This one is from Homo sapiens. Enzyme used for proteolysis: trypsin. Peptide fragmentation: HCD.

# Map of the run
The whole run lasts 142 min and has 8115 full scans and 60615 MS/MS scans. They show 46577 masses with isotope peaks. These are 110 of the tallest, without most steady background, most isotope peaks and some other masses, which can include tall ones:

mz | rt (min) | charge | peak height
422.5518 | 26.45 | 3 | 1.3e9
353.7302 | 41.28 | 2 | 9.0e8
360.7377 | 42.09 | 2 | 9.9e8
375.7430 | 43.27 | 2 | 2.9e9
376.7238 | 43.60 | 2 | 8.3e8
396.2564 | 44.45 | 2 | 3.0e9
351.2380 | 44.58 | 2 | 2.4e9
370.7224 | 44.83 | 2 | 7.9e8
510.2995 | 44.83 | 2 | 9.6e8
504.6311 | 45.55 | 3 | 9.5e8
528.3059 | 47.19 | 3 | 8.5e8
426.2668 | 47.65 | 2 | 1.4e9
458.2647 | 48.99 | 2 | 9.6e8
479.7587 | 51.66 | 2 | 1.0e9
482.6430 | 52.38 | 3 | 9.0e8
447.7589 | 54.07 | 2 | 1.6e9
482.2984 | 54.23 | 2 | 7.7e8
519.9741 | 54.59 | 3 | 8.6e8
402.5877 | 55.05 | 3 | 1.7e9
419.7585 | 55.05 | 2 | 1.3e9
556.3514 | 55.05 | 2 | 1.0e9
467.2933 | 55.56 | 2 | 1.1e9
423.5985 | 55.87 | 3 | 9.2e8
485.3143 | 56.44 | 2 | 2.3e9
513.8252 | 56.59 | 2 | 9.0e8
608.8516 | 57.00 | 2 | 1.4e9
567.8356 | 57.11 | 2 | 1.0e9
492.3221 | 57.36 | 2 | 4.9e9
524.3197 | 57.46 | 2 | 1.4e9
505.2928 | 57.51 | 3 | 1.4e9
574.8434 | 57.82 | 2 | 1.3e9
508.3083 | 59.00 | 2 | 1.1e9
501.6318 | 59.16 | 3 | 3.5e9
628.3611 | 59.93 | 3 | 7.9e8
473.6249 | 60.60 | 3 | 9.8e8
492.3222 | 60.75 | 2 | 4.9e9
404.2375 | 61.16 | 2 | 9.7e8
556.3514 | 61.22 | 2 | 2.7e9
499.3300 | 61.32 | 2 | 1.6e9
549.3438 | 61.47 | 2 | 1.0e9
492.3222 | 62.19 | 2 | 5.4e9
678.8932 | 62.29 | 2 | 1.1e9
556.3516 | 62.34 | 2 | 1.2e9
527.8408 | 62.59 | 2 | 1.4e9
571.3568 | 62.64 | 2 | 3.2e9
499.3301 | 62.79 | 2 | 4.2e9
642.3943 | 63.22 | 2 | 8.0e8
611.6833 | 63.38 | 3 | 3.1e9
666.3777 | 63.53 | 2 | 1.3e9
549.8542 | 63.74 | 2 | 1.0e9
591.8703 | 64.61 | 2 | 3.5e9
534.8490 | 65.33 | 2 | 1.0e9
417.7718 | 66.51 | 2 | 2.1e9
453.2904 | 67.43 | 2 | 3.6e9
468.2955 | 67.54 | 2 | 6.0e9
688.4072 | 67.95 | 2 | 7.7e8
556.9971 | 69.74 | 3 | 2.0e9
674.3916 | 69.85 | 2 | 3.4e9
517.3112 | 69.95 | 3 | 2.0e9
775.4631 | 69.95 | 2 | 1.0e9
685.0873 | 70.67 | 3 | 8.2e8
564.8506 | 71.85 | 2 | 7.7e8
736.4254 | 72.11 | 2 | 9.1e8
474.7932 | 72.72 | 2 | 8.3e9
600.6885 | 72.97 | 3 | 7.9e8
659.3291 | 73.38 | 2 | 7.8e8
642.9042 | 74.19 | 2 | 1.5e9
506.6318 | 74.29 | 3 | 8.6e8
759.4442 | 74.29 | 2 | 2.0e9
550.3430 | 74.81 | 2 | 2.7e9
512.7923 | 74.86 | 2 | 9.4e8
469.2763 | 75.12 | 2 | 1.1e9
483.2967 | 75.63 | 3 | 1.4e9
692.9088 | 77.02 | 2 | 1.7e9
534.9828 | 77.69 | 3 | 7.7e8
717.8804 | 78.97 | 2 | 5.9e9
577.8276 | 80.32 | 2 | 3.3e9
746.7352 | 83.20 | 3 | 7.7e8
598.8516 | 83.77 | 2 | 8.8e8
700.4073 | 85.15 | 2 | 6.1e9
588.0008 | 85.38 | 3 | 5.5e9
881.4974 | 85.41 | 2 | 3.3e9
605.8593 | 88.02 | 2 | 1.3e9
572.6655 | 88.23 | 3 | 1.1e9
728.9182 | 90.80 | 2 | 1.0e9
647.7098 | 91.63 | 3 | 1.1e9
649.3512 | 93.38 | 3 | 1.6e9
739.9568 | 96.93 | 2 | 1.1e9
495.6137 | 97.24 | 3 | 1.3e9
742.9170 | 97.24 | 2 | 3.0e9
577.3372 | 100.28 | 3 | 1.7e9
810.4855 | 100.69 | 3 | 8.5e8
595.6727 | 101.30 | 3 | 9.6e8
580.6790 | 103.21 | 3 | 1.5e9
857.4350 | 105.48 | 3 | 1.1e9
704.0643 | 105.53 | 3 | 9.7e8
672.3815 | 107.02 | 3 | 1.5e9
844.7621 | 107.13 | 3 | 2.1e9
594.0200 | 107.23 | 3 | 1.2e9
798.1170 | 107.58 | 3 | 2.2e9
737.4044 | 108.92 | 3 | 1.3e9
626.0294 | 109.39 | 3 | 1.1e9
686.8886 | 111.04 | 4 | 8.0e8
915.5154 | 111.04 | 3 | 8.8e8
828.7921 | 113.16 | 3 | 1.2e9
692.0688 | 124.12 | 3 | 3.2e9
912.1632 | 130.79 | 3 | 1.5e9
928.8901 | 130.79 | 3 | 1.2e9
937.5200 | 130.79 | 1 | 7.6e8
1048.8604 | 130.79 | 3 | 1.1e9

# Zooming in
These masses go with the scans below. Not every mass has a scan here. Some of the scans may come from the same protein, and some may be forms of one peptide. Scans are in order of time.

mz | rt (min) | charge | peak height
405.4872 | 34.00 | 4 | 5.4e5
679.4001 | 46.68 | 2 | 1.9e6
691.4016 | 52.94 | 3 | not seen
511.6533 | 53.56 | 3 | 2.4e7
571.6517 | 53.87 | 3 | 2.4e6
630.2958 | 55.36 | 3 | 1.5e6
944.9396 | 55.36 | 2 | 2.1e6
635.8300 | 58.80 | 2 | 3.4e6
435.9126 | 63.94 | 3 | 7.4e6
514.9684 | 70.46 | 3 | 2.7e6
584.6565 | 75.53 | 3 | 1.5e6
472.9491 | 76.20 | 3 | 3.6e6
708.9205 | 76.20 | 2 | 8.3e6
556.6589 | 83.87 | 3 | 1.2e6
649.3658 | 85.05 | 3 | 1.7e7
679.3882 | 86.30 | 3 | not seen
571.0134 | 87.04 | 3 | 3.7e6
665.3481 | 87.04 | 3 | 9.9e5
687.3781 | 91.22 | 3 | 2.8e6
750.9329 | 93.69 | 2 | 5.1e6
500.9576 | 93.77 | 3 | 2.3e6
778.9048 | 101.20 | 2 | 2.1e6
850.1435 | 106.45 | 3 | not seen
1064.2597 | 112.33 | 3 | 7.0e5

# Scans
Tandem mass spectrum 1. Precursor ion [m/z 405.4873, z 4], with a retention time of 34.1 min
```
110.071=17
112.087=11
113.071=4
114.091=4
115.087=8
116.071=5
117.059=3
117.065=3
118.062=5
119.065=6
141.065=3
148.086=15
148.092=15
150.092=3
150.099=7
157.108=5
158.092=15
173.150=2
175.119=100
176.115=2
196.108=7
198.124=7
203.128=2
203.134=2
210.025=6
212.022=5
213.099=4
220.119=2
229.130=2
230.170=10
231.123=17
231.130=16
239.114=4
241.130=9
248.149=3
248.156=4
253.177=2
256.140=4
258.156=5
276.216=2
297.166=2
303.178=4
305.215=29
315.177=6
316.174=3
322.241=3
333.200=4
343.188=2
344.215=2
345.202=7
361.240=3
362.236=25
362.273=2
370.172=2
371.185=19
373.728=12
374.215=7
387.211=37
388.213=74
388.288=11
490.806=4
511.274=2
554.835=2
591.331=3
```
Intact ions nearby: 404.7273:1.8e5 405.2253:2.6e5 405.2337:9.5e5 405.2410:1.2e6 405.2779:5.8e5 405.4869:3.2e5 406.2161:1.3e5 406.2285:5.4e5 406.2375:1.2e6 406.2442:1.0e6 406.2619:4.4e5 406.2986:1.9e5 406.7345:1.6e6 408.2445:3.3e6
Putative peptide: [TMTpro]-QK[TMTpro]DQHAGAR
Reliability: 99%
From: Mini-chromosome maintenance complex-binding protein (MCMBP, Q9BTE3)
Annotation:
  110.071 imm(H)
  112.087 imm(R-NH3)
  157.108 y1-H2O
  158.092 y1-NH3
  175.119 y1
  229.130 y2-NH3
  256.140 y5(2+)
  303.178 y3
  305.215 intact tag
  374.215 y4
  490.806 b3(2+)
  511.274 y5
  554.835 b4(2+)

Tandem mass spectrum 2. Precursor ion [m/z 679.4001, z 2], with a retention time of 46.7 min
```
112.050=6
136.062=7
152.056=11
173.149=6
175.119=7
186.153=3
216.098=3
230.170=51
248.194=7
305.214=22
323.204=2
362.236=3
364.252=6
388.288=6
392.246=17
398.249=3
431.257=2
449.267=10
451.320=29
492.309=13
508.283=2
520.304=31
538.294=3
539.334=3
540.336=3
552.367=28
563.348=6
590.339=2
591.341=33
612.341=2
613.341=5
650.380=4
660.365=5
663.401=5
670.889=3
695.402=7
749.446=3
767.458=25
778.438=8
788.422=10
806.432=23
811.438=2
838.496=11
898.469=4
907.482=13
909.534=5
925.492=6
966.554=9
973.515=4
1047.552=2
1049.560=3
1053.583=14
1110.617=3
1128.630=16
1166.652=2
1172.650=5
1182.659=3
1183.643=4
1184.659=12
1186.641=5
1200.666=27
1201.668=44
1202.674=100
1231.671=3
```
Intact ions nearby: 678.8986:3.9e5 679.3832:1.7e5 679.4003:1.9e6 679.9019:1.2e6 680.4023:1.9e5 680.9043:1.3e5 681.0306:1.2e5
Putative peptide: [TMTpro]-SGAASQTK[TMTpro]
Reliability: 99%
From: Apoptosis-stimulating of p53 protein 2 (TP53BP2, Q13625)
Annotation:
  305.214 intact tag
  364.252 a1
  392.246 b1
  431.257 b2-H2O
  449.267 b2
  451.320 y1
  492.309 a3
  520.304 b3
  552.367 y2
  563.348 a4
  591.341 b4
  660.365 b5-H2O
  663.401 y3-NH3
  670.889 p-NH3(2+)
  749.446 y4-H2O
  767.458 y4
  778.438 a6
  788.422 b6-H2O
  806.432 b6
  838.496 y5
  907.482 b7
  909.534 y6
  966.554 y7

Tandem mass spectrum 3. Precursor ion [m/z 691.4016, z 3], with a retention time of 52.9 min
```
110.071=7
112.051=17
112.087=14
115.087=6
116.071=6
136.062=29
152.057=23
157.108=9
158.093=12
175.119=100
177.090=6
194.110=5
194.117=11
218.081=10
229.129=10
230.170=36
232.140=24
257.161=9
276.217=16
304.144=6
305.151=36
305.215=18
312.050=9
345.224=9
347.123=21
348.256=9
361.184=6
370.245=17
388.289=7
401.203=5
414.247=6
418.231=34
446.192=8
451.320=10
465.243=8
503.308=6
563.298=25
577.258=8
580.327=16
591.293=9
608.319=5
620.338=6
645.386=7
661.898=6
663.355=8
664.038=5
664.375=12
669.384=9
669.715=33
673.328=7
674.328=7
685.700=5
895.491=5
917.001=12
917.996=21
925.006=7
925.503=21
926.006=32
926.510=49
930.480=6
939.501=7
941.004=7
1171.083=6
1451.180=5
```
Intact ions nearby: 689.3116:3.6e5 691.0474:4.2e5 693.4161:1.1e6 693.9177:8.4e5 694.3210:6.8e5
Putative peptide: unassigned

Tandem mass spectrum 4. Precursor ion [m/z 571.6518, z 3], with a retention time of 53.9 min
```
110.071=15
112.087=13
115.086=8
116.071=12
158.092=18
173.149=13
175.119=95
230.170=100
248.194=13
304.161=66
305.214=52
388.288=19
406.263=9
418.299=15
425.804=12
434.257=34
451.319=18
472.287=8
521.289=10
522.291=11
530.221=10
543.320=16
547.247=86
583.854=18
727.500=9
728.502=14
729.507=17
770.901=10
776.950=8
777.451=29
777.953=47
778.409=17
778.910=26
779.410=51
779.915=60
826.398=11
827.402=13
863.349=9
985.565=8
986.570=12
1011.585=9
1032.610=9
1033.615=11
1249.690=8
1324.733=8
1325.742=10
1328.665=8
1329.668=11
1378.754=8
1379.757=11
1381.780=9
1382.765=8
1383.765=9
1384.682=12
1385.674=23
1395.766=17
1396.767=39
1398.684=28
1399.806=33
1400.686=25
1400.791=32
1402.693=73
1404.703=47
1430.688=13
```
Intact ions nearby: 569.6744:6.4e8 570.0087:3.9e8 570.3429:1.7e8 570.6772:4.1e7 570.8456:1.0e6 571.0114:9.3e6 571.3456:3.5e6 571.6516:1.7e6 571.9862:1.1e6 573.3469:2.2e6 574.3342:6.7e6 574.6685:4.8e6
Putative peptide: [TMTpro]-LK[TMTpro]SNDNEER
Reliability: 99%
From: Sister chromatid cohesion protein PDS5 homolog B (PDS5B, Q9NTI5)
Annotation:
  112.087 imm(R-NH3)
  158.092 y1-NH3
  175.119 y1
  304.161 y2
  305.214 intact tag
  418.299 b1
  425.804 b2(2+)
  530.221 y4-NH3
  547.247 y4
  583.854 b5(2+)
  863.349 y7

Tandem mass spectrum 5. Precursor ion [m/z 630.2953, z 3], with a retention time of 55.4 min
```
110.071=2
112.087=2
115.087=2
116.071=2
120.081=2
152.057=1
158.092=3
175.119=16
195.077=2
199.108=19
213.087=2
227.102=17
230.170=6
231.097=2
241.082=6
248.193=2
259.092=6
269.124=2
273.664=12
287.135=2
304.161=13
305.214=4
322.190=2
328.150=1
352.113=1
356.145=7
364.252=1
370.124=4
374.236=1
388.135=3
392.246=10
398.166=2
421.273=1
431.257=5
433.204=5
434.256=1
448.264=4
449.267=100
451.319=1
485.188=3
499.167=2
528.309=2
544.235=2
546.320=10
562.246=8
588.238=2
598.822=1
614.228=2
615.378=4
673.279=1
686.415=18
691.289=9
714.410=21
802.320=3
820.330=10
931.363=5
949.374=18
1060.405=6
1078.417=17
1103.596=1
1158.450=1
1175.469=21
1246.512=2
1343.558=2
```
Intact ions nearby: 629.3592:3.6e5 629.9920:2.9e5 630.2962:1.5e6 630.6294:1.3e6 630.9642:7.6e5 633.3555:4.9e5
Putative peptide: [TMTpro]-SGPPAPEEEEEEER
Reliability: 99%
From: Sister chromatid cohesion protein PDS5 homolog B (PDS5B, Q9NTI5)
Annotation:
  112.087 imm(R-NH3)
  158.092 y1-NH3
  175.119 y1
  199.108 int(PE-CO)
  227.102 int(PE)
  231.097 int(EE-CO)
  241.082 int(EE-H2O)
  259.092 int(EE)
  287.135 y2-NH3
  304.161 y2
  305.214 intact tag
  356.145 int(PEE)
  364.252 a1
  370.124 int(EEE-H2O)
  388.135 int(EEE)
  392.246 b1
  421.273 a2
  431.257 b2-H2O
  433.204 y3
  449.267 b2
  485.188 int(PEEE)
  528.309 b3-H2O
  544.235 y4-H2O
  546.320 b3
  562.246 y4
  588.238 y9(2+)
  614.228 int(PEEEE)
  673.279 y5-H2O
  686.415 a5
  691.289 y5
  714.410 b5
  802.320 y6-H2O
  820.330 y6
  931.363 y7-H2O
  949.374 y7
  1060.405 y8-H2O
  1078.417 y8
  1158.450 y9-NH3
  1175.469 y9
  1246.512 y10
  1343.558 y11

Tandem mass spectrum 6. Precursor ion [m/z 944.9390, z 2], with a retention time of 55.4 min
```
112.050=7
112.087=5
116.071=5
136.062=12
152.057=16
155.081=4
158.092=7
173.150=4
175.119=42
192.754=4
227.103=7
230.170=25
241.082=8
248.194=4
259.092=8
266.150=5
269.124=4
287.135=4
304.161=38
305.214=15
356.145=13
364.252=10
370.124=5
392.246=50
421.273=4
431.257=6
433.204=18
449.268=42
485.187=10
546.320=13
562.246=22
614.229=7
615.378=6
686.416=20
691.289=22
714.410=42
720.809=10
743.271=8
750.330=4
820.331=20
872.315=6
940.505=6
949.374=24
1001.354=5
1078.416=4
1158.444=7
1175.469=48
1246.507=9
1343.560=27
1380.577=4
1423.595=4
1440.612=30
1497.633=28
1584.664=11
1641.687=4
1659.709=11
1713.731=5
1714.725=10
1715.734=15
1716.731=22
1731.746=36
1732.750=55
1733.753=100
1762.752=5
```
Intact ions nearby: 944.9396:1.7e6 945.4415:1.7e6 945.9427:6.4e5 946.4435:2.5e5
The same neutral mass as scan 5, at another charge and at about the same time. Shared peaks include that scan's y4, y5, y6, y7, y8, y9, y10 and y11.
Putative peptide: [TMTpro]-SGPPAPEEEEEEER
Reliability: 99%
From: Sister chromatid cohesion protein PDS5 homolog B (PDS5B, Q9NTI5)
Annotation:
  112.087 imm(R-NH3)
  155.081 int(GP)
  158.092 y1-NH3
  175.119 y1
  227.103 int(PE)
  241.082 int(EE-H2O)
  259.092 int(EE)
  266.150 int(PPA)
  287.135 y2-NH3
  304.161 y2
  305.214 intact tag
  356.145 int(PEE)
  364.252 a1
  392.246 b1
  421.273 a2
  431.257 b2-H2O
  433.204 y3
  449.268 b2
  485.187 int(PEEE)
  546.320 b3
  562.246 y4
  614.229 int(PEEEE)
  686.416 a5
  691.289 y5
  714.410 b5
  720.809 y12(2+)
  743.271 int(PEEEEE)
  820.331 y6
  940.505 b7
  949.374 y7
  1078.416 y8
  1158.444 y9-NH3
  1175.469 y9
  1246.507 y10
  1343.560 y11
  1423.595 y12-NH3
  1440.612 y12
  1497.633 y13

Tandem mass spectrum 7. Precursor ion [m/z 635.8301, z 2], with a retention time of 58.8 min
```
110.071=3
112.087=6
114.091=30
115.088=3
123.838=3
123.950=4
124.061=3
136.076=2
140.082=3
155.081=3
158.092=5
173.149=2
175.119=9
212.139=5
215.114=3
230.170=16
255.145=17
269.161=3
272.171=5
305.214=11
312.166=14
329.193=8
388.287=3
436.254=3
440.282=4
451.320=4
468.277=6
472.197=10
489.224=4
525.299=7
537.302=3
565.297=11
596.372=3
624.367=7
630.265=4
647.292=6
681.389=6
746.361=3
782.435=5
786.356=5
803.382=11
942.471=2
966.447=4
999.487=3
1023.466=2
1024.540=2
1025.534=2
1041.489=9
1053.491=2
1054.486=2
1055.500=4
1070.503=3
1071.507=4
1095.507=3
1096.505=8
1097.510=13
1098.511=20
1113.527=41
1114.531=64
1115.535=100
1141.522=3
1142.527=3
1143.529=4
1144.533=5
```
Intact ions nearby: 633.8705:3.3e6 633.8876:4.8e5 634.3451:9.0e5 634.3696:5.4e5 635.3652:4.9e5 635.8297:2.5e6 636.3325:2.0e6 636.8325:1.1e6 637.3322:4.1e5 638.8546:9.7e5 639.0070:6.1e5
Putative peptide: [TMTpro]-YGVGTC[Carbamidomethyl]GPR
Reliability: 99%
From: Serine palmitoyltransferase 1 (SPTLC1, O15269)
Annotation:
  112.087 imm(R-NH3)
  136.076 imm(Y)
  158.092 y1-NH3
  175.119 y1
  255.145 y2-NH3
  272.171 y2
  305.214 intact tag
  312.166 y3-NH3
  329.193 y3
  440.282 a1
  468.277 b1
  472.197 y4-NH3
  489.224 y4
  525.299 b2
  596.372 a3
  624.367 b3
  630.265 y6-NH3
  647.292 y6
  681.389 b4
  746.361 y7
  782.435 b5
  786.356 y8-NH3
  803.382 y8
  942.471 b6
  999.487 b7

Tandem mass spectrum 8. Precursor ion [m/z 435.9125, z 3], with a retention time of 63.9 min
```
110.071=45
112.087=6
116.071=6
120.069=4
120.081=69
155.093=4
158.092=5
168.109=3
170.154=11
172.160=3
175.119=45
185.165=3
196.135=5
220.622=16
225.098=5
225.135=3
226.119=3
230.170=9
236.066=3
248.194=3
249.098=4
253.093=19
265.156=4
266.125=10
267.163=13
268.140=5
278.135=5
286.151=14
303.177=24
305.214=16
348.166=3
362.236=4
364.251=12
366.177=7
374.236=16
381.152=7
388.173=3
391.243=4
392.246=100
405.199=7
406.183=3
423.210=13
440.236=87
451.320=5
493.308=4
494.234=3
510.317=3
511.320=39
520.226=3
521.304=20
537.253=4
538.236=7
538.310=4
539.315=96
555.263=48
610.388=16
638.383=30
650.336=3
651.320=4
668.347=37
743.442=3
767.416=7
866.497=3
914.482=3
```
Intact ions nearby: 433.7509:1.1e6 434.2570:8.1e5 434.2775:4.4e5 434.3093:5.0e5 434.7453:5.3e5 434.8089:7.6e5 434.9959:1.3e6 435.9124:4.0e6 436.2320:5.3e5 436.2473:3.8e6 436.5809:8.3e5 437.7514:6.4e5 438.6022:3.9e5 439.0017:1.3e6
Putative peptide: [TMTpro]-SFVIDHQR
Reliability: 99%
From: Serine palmitoyltransferase 1 (SPTLC1, O15269)
Annotation:
  110.071 imm(H)
  112.087 imm(R-NH3)
  120.081 imm(F)
  158.092 y1-NH3
  175.119 y1
  220.622 y3(2+)
  225.098 int(DH-CO)
  253.093 int(DH)
  266.125 int(HQ)
  278.135 y4(2+)
  286.151 y2-NH3
  303.177 y2
  305.214 intact tag
  364.251 a1
  366.177 int(IDH)
  381.152 int(DHQ)
  392.246 b1
  423.210 y3-NH3
  440.236 y3
  494.234 int(IDHQ)
  511.320 a2
  521.304 b2-H2O
  537.253 y4-H2O
  538.236 y4-NH3
  539.315 b2
  555.263 y4
  610.388 a3
  638.383 b3
  650.336 y5-H2O
  651.320 y5-NH3
  668.347 y5
  767.416 y6
  866.497 b5
  914.482 y7

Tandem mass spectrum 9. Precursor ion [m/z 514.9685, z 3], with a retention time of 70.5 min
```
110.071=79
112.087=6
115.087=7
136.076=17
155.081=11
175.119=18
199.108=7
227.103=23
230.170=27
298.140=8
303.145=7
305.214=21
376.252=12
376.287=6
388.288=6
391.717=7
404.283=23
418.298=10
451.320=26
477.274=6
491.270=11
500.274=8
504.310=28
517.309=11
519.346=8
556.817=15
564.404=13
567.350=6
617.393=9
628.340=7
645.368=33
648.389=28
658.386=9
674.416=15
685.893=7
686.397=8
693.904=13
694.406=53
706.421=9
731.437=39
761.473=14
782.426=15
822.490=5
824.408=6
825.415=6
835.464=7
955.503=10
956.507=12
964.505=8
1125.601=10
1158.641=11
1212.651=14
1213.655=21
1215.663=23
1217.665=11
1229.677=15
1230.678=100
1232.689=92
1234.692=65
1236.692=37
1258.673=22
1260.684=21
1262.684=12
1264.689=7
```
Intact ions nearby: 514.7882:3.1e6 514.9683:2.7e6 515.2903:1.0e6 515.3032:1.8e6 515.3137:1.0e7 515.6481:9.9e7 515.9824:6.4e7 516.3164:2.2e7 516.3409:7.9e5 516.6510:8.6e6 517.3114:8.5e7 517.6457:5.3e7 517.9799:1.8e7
Putative peptide: [TMTpro]-LTELHQQTIR
Reliability: 99%
From: Nesprin-1 (SYNE1, Q8NF91)
Annotation:
  110.071 imm(H)
  112.087 imm(R-NH3)
  175.119 y1
  305.214 intact tag
  391.717 y6(2+)
  418.298 b1
  517.309 y4
  519.346 b2
  645.368 y5
  648.389 b3
  761.473 b4
  782.426 y6
  1125.601 y9

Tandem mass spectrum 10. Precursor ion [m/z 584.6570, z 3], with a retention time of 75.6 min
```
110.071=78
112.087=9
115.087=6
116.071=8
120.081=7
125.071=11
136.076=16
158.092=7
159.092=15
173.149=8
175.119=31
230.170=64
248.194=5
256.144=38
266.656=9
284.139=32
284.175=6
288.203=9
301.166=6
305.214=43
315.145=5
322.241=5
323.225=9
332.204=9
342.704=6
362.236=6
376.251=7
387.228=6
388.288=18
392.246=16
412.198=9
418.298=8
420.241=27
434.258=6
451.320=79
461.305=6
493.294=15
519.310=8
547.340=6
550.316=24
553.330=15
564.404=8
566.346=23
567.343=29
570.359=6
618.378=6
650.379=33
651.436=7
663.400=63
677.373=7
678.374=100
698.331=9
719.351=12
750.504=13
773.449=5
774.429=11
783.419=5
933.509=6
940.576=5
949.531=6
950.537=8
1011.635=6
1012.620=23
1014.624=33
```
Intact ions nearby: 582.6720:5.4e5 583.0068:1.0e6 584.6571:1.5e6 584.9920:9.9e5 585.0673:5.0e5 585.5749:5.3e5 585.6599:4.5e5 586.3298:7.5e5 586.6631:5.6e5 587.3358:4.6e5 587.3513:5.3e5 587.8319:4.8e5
Putative peptide: [TMTpro]-STGQPWQPDK[TMTpro]
Reliability: 99%
From: Nesprin-1 (SYNE1, Q8NF91)
Annotation:
  159.092 imm(W)
  305.214 intact tag
  332.204 y3(2+)
  387.228 y4-H2O(2+)
  392.246 b1
  412.198 int(QPW)
  451.320 y1
  493.294 b2
  550.316 b3
  566.346 y2
  650.379 a4
  663.400 y3
  678.374 b4
  773.449 y4-H2O
  774.429 y4-NH3

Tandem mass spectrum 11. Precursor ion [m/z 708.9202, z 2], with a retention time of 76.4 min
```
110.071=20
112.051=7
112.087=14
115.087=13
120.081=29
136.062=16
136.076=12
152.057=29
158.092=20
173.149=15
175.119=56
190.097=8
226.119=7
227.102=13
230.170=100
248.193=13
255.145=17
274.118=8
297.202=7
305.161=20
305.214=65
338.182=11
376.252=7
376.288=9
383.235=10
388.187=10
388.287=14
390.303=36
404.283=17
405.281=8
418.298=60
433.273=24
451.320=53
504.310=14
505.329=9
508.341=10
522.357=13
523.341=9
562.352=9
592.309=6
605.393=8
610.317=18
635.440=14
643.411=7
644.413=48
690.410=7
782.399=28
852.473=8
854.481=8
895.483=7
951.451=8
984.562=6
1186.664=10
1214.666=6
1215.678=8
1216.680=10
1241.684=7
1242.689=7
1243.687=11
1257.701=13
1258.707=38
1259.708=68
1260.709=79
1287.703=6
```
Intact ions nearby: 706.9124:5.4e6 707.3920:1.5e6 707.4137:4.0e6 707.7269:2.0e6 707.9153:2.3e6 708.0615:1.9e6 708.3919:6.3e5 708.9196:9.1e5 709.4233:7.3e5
Putative peptide: [TMTpro]-QAYDLAK[TMTpro]
Reliability: 90%
From: Sister chromatid cohesion protein PDS5 homolog B (PDS5B, Q9NTI5)
Annotation:
  136.076 imm(Y)
  305.214 intact tag
  405.281 a1
  433.273 b1
  451.320 y1
  504.310 b2
  505.329 y2-NH3
  522.357 y2
  635.440 y3
  782.399 b4
  895.483 b5
  984.562 y6

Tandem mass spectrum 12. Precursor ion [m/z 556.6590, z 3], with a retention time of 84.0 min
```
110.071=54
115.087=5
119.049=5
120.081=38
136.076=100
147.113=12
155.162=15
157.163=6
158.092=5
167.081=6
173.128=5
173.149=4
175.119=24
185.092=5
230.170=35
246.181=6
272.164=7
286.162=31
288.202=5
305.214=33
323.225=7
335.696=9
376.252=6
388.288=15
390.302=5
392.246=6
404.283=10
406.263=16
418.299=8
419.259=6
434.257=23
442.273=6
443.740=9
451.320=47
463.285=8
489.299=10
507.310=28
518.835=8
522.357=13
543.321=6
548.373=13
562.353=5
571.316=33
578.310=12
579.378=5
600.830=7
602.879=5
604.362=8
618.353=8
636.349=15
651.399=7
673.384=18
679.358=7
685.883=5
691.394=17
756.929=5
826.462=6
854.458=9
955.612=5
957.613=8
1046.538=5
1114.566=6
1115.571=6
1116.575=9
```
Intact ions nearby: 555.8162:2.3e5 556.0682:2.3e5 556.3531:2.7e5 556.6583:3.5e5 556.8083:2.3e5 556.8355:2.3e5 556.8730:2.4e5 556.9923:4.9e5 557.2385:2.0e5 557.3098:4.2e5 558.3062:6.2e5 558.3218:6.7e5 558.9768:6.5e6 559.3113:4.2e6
Putative peptide: [TMTpro]-EHVFSLEAK[TMTpro]
Reliability: 98%
From: Nesprin-1 (SYNE1, Q8NF91)
Annotation:
  110.071 imm(H)
  120.081 imm(F)
  286.162 b2(2+)
  305.214 intact tag
  335.696 b3(2+)
  406.263 a1
  434.257 b1
  443.740 b5-H2O(2+)
  451.320 y1
  522.357 y2
  543.321 a2
  571.316 b2
  651.399 y3

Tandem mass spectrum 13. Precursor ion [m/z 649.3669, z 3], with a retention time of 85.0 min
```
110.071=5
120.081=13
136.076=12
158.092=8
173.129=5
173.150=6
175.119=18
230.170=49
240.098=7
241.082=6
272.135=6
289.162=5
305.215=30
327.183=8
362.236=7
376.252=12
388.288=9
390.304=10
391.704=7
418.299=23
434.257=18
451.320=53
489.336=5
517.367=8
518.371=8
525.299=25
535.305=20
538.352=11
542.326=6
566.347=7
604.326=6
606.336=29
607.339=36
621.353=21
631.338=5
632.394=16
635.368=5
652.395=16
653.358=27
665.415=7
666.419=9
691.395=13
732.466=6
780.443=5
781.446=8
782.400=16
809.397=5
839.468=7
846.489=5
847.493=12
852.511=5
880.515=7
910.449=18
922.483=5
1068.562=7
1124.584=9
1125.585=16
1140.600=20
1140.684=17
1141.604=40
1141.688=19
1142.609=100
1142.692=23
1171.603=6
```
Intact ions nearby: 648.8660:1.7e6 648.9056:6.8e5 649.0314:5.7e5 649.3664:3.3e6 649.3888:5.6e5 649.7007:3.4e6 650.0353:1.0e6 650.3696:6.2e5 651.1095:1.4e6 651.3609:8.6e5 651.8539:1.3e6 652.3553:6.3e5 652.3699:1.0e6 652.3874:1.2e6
Putative peptide: [TMTpro]-GYQEQIASLNSK[TMTpro]
Reliability: 99%
From: Nesprin-1 (SYNE1, Q8NF91)
Annotation:
  136.076 imm(Y)
  305.215 intact tag
  362.236 b1
  451.320 y1
  525.299 b2
  538.352 y2
  635.368 y3-NH3
  652.395 y3
  653.358 b3
  782.400 b4
  852.511 y5

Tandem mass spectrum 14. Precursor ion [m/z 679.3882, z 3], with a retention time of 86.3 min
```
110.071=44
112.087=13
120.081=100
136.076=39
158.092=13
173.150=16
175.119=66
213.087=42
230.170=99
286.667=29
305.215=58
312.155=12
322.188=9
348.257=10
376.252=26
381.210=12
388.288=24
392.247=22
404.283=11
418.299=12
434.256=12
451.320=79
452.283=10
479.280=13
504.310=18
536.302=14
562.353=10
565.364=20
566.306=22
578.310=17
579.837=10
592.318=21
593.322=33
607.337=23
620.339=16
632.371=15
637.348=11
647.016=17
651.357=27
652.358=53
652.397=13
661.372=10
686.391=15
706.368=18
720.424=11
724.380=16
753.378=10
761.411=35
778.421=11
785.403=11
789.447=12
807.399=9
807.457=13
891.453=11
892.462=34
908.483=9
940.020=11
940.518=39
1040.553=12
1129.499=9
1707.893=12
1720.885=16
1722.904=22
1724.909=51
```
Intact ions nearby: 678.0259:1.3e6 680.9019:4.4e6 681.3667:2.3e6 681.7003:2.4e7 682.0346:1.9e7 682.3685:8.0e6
Putative peptide: [TMTpro]-EK[TMTpro]EYVNIQTFR as its M+1 isotope
Reliability: 90%
From: Inositol polyphosphate 5-phosphatase OCRL (OCRL, Q01968)
Annotation:
  112.087 imm(R-NH3)
  120.081 imm(F)
  136.076 imm(Y)
  158.092 y1-NH3
  175.119 y1
  305.215 intact tag
  322.188 y2
  434.256 b1
  579.837 b4(2+)
  686.391 b6(2+)
  778.421 y6
  1040.553 y8

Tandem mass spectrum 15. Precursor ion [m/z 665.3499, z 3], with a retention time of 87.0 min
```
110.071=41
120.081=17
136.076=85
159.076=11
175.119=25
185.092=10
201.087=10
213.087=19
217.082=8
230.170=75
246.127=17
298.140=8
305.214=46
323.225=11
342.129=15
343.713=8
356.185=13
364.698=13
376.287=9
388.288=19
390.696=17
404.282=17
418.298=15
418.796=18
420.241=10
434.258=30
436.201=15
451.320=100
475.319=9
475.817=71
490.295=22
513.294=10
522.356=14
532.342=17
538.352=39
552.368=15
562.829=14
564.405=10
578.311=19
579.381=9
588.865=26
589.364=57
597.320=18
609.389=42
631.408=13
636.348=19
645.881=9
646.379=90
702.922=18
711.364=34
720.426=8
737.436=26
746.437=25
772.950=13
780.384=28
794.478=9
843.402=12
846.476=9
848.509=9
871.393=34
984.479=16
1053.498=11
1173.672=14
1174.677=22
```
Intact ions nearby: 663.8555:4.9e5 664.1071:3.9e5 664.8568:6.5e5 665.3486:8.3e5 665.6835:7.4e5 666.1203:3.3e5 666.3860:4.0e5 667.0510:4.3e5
Putative peptide: [TMTpro]-EYNC[Carbamidomethyl]LC[Carbamidomethyl]LQASK[TMTpro]
Reliability: 99%
From: Nesprin-1 (SYNE1, Q8NF91)
Annotation:
  136.076 imm(Y)
  305.214 intact tag
  434.258 b1
  451.320 y1
  538.352 y2
  597.320 b2
  609.389 y3
  711.364 b3
  720.426 y4-NH3
  843.402 a4
  871.393 b4
  984.479 b5

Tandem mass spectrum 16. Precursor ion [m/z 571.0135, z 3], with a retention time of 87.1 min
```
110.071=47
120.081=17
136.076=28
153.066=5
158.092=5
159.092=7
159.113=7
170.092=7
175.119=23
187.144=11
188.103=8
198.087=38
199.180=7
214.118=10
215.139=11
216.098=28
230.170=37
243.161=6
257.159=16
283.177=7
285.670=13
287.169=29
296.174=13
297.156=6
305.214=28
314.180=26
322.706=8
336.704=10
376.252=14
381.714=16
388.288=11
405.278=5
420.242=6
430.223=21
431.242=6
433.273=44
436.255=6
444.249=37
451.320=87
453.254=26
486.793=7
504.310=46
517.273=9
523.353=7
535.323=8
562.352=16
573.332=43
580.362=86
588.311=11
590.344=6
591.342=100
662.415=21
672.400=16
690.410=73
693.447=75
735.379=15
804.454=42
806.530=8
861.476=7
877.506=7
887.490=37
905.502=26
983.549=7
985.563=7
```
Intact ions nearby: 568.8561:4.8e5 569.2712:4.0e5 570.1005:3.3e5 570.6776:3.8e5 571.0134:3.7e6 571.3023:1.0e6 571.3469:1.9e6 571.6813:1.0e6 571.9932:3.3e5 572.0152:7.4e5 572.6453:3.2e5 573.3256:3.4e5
Putative peptide: [TMTpro]-QASVNTIIEK[TMTpro]
Reliability: 99%
From: Nesprin-1 (SYNE1, Q8NF91)
Annotation:
  187.144 int(TI-CO)
  188.103 int(NT-CO)
  198.087 int(NT-H2O)
  214.118 int(VN)
  215.139 int(TI)
  216.098 int(NT)
  305.214 intact tag
  405.278 a1
  433.273 b1
  451.320 y1
  504.310 b2
  562.352 y2-H2O
  573.332 b3-H2O
  580.362 y2
  591.342 b3
  662.415 a4
  672.400 b4-H2O
  690.410 b4
  693.447 y3
  804.454 b5
  806.530 y4
  877.506 a6
  887.490 b6-H2O
  905.502 b6

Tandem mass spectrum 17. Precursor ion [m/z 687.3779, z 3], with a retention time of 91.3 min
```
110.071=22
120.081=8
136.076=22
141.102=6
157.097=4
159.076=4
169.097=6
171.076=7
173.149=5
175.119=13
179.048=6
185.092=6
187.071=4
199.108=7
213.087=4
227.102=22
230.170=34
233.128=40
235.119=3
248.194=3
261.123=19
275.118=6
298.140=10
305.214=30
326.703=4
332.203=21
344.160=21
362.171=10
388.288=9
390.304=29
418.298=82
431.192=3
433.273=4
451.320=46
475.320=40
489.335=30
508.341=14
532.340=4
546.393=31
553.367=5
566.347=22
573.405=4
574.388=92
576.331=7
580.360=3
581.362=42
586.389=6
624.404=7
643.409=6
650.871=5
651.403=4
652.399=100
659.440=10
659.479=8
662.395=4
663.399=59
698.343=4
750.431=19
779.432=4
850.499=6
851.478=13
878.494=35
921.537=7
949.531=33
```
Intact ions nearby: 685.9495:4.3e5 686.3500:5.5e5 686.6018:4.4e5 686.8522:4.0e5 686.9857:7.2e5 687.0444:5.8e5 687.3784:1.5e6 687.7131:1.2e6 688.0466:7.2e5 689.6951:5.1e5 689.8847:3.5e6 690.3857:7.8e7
Putative peptide: [TMTpro]-IYAPEAPYTSPDK[TMTpro]
Reliability: 99%
From: Sister chromatid cohesion protein PDS5 homolog B (PDS5B, Q9NTI5)
Annotation:
  136.076 imm(Y)
  141.102 int(AP-CO)
  157.097 int(SP-CO)
  169.097 int(AP)
  185.092 int(SP)
  199.108 int(PE-CO)
  213.087 int(PD)
  227.102 int(PE)
  233.128 int(PY-CO)
  261.123 int(PY)
  298.140 int(APE)
  305.214 intact tag
  332.203 y3(2+)
  344.160 int(PYT-H2O)
  362.171 int(PYT)
  390.304 a1
  418.298 b1
  451.320 y1
  553.367 a2
  566.347 y2
  581.362 b2
  624.404 a3
  652.399 b3
  663.399 y3
  750.431 y4
  850.499 a5
  851.478 y5
  878.494 b5
  921.537 a6
  949.531 b6

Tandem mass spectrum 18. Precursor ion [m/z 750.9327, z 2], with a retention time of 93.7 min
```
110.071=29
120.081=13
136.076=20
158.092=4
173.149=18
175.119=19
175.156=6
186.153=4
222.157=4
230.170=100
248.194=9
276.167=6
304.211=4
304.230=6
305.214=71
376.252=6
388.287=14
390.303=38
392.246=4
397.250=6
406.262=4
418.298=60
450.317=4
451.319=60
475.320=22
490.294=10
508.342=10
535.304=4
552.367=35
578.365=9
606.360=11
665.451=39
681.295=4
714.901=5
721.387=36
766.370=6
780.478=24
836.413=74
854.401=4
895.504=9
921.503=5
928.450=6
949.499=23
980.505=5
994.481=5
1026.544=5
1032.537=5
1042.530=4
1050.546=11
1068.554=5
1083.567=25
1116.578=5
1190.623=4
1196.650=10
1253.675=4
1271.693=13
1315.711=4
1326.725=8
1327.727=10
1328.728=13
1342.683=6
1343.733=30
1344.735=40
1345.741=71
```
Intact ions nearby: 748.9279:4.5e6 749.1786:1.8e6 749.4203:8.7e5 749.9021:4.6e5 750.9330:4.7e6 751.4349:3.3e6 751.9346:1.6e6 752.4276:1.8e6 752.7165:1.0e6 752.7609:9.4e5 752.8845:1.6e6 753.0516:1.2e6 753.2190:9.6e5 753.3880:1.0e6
Putative peptide: [TMTpro]-LGMDDLTK[TMTpro]
Reliability: 99%
From: Sister chromatid cohesion protein PDS5 homolog B (PDS5B, Q9NTI5)
Annotation:
  305.214 intact tag
  390.303 a1
  418.298 b1
  451.319 y1
  475.320 b2
  552.367 y2
  578.365 a3
  606.360 b3
  665.451 y3
  721.387 b4
  780.478 y4
  836.413 b5
  895.504 y5
  921.503 a6
  949.499 b6
  1026.544 y6
  1032.537 b7-H2O
  1050.546 b7
  1083.567 y7

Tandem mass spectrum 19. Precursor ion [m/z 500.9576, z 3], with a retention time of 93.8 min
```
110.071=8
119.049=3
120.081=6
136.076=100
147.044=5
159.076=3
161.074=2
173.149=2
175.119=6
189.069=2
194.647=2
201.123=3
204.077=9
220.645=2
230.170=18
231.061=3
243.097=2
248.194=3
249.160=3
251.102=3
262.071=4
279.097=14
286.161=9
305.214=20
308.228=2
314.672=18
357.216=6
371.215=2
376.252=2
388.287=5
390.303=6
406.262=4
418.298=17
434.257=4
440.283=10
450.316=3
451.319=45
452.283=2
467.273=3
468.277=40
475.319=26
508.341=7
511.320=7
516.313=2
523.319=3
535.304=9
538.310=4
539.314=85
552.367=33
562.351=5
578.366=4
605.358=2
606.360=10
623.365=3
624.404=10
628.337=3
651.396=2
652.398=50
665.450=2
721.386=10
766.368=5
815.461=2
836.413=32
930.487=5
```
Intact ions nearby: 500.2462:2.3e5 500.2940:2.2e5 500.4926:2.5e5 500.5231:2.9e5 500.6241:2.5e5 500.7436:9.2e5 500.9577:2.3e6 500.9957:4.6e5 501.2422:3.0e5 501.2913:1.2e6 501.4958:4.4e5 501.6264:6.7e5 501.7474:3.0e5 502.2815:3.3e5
Same neutral mass as scan 18, at another charge and at about the same time. The peaks in common include scan 18's b1, b2, b3, b4, b5, y1, y2 and y3.
Putative peptide: [TMTpro]-LGMDDLTK[TMTpro]
Reliability: 99%
From: Sister chromatid cohesion protein PDS5 homolog B (PDS5B, Q9NTI5)
Annotation:
  305.214 intact tag
  390.303 a1
  418.298 b1
  451.319 y1
  475.319 b2
  552.367 y2
  578.366 a3
  606.360 b3
  665.450 y3
  721.386 b4
  836.413 b5

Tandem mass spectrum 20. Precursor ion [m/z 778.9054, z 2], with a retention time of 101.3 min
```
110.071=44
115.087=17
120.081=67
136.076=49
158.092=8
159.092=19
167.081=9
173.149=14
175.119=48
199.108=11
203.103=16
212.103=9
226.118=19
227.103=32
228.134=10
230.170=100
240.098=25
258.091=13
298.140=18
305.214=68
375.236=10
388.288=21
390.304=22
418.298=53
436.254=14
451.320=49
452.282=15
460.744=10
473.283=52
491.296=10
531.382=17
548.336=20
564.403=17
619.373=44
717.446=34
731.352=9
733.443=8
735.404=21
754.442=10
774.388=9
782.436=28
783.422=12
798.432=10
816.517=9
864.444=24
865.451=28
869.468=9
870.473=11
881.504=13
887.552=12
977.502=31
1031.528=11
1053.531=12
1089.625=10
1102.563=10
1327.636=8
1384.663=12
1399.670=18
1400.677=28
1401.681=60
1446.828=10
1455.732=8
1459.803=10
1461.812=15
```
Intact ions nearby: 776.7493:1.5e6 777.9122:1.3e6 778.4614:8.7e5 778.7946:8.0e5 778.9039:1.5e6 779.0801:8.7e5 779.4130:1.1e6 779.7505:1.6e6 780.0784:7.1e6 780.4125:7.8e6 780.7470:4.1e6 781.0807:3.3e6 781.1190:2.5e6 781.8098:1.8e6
Putative peptide: [TMTpro]-FTTEWDNLAR
Reliability: 90%
From: Nesprin-1 (SYNE1, Q8NF91)
Annotation:
  120.081 imm(F)
  158.092 y1-NH3
  159.092 imm(W)
  175.119 y1
  305.214 intact tag
  452.282 b1
  473.283 y4
  774.388 y6
  783.422 b4

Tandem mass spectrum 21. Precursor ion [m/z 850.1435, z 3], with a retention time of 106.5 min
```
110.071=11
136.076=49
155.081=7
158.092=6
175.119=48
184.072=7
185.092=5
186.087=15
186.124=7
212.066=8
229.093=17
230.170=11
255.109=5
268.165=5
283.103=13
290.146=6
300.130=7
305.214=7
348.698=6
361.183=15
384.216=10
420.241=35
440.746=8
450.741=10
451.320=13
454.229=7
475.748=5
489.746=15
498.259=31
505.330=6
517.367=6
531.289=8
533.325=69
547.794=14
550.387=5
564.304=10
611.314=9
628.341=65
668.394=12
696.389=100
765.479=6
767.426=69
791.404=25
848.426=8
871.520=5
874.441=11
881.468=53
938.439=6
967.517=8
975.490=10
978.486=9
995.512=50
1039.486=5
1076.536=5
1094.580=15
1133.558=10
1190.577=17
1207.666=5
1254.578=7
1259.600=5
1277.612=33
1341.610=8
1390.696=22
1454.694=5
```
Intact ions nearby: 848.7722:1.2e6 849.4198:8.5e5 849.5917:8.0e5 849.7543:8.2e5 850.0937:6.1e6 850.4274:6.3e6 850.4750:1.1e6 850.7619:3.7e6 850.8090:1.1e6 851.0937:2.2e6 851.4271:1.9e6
Putative peptide: [TMTpro]-HSELELNIAQNMVSQVK[TMTpro]
Reliability: 90%
From: Nesprin-1 (SYNE1, Q8NF91)
Annotation:
  110.071 imm(H)
  305.214 intact tag
  450.741 b5(2+)
  451.320 y1
  550.387 y2
  564.304 b7(2+)
  765.479 y4
Probably mixed in: [TMTpro]-DLYANNVLSGGTTM[Oxidation]YPGIADR (3+), giving y1 175.119, y2 290.146, y3 361.183, y5 531.289, b2 533.325, y6 628.341, b3 696.389, b4 767.426, y7 791.404, b5 881.468, y8 938.439, b6 995.512, y9 1039.486, b7 1094.580, b8 1207.666, y12 1254.578, y13 1341.610, y14 1454.694

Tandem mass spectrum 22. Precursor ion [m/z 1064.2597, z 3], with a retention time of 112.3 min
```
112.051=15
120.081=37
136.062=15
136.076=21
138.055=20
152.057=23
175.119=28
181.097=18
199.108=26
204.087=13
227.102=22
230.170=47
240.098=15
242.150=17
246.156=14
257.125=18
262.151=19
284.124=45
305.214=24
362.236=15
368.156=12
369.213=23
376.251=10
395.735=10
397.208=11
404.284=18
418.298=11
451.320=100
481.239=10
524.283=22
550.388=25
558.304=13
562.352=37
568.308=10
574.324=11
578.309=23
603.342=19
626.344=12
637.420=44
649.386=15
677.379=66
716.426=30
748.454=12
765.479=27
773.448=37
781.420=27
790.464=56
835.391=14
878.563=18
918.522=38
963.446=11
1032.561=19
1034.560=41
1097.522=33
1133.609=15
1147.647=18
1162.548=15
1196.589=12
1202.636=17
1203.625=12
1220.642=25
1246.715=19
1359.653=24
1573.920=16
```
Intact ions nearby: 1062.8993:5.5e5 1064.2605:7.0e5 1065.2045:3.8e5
Putative peptide: [TMTpro]-GESVLQNTSPEGIPTIQQQLQSVK[TMTpro] as its M+1 isotope
Reliability: 99%
From: Nesprin-1 (SYNE1, Q8NF91)
Annotation:
  284.124 int(PEG)
  305.214 intact tag
  362.236 b1
  369.213 int(GIPT)
  397.208 int(PEGI)
  451.320 y1
  550.388 y2
  568.308 int(PTIQQ)
  578.309 b3
  637.420 y3
  649.386 a4
  677.379 b4
  748.454 y4-NH3
  765.479 y4
  790.464 b5
  878.563 y5
  918.522 b6
  1032.561 b7
  1133.609 b8
  1202.636 b9-H2O
  1203.625 b9-NH3
  1220.642 b9
  1573.920 y11

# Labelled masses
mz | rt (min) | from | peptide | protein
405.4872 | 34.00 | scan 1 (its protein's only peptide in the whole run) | [TMTpro]-QK[TMTpro]DQHAGAR | MCMBP (rests on one peptide)
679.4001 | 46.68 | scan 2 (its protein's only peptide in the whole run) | [TMTpro]-SGAASQTK[TMTpro] | TP53BP2 (rests on one peptide)
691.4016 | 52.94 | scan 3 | unknown | -
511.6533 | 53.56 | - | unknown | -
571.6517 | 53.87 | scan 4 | [TMTpro]-LK[TMTpro]SNDNEER | PDS5B
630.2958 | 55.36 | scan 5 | [TMTpro]-SGPPAPEEEEEEER | PDS5B
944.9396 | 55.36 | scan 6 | [TMTpro]-SGPPAPEEEEEEER | PDS5B
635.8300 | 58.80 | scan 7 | [TMTpro]-YGVGTC[Carbamidomethyl]GPR | SPTLC1
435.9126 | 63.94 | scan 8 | [TMTpro]-SFVIDHQR | SPTLC1
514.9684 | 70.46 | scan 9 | [TMTpro]-LTELHQQTIR | SYNE1
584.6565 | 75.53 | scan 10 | [TMTpro]-STGQPWQPDK[TMTpro] | SYNE1
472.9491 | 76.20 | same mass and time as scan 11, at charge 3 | [TMTpro]-QAYDLAK[TMTpro] | PDS5B
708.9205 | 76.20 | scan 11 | [TMTpro]-QAYDLAK[TMTpro] | PDS5B
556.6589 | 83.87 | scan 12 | [TMTpro]-EHVFSLEAK[TMTpro] | SYNE1
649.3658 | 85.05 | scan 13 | [TMTpro]-GYQEQIASLNSK[TMTpro] | SYNE1
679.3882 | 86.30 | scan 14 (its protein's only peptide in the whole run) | [TMTpro]-EK[TMTpro]EYVNIQTFR as its M+1 isotope | OCRL (rests on one peptide)
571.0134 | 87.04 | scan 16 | [TMTpro]-QASVNTIIEK[TMTpro] | SYNE1
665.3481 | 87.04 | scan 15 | [TMTpro]-EYNC[Carbamidomethyl]LC[Carbamidomethyl]LQASK[TMTpro] | SYNE1
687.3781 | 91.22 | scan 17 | [TMTpro]-IYAPEAPYTSPDK[TMTpro] | PDS5B
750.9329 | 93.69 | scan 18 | [TMTpro]-LGMDDLTK[TMTpro] | PDS5B
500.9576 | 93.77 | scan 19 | [TMTpro]-LGMDDLTK[TMTpro] | PDS5B
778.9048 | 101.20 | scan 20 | [TMTpro]-FTTEWDNLAR | SYNE1
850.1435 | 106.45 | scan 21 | [TMTpro]-HSELELNIAQNMVSQVK[TMTpro] | SYNE1
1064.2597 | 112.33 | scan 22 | [TMTpro]-GESVLQNTSPEGIPTIQQQLQSVK[TMTpro] as its M+1 isotope | SYNE1

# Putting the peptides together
- Scans 4, 5, 6, 11, 17, 18 and 19: 5 peptides of Sister chromatid cohesion protein PDS5 homolog B (PDS5B, Q9NTI5). These scans cover residues 90-102, 213-219, 281-289, 1229-1236 and 1319-1332 of its 1447 residues.
- Scans 7 and 8: 2 peptides of Serine palmitoyltransferase 1 (SPTLC1, O15269). These scans cover residues 128-136 and 322-329 of its 473 residues.
- Scans 9, 10, 12, 13, 15, 16, 20, 21 and 22: 9 peptides of Nesprin-1 (SYNE1, Q8NF91). These scans cover residues 3046-3056, 3344-3367, 3912-3920, 4160-4176, 4186-4195, 4256-4265, 4742-4751, 5504-5513 and 5790-5801 of its 8797 residues.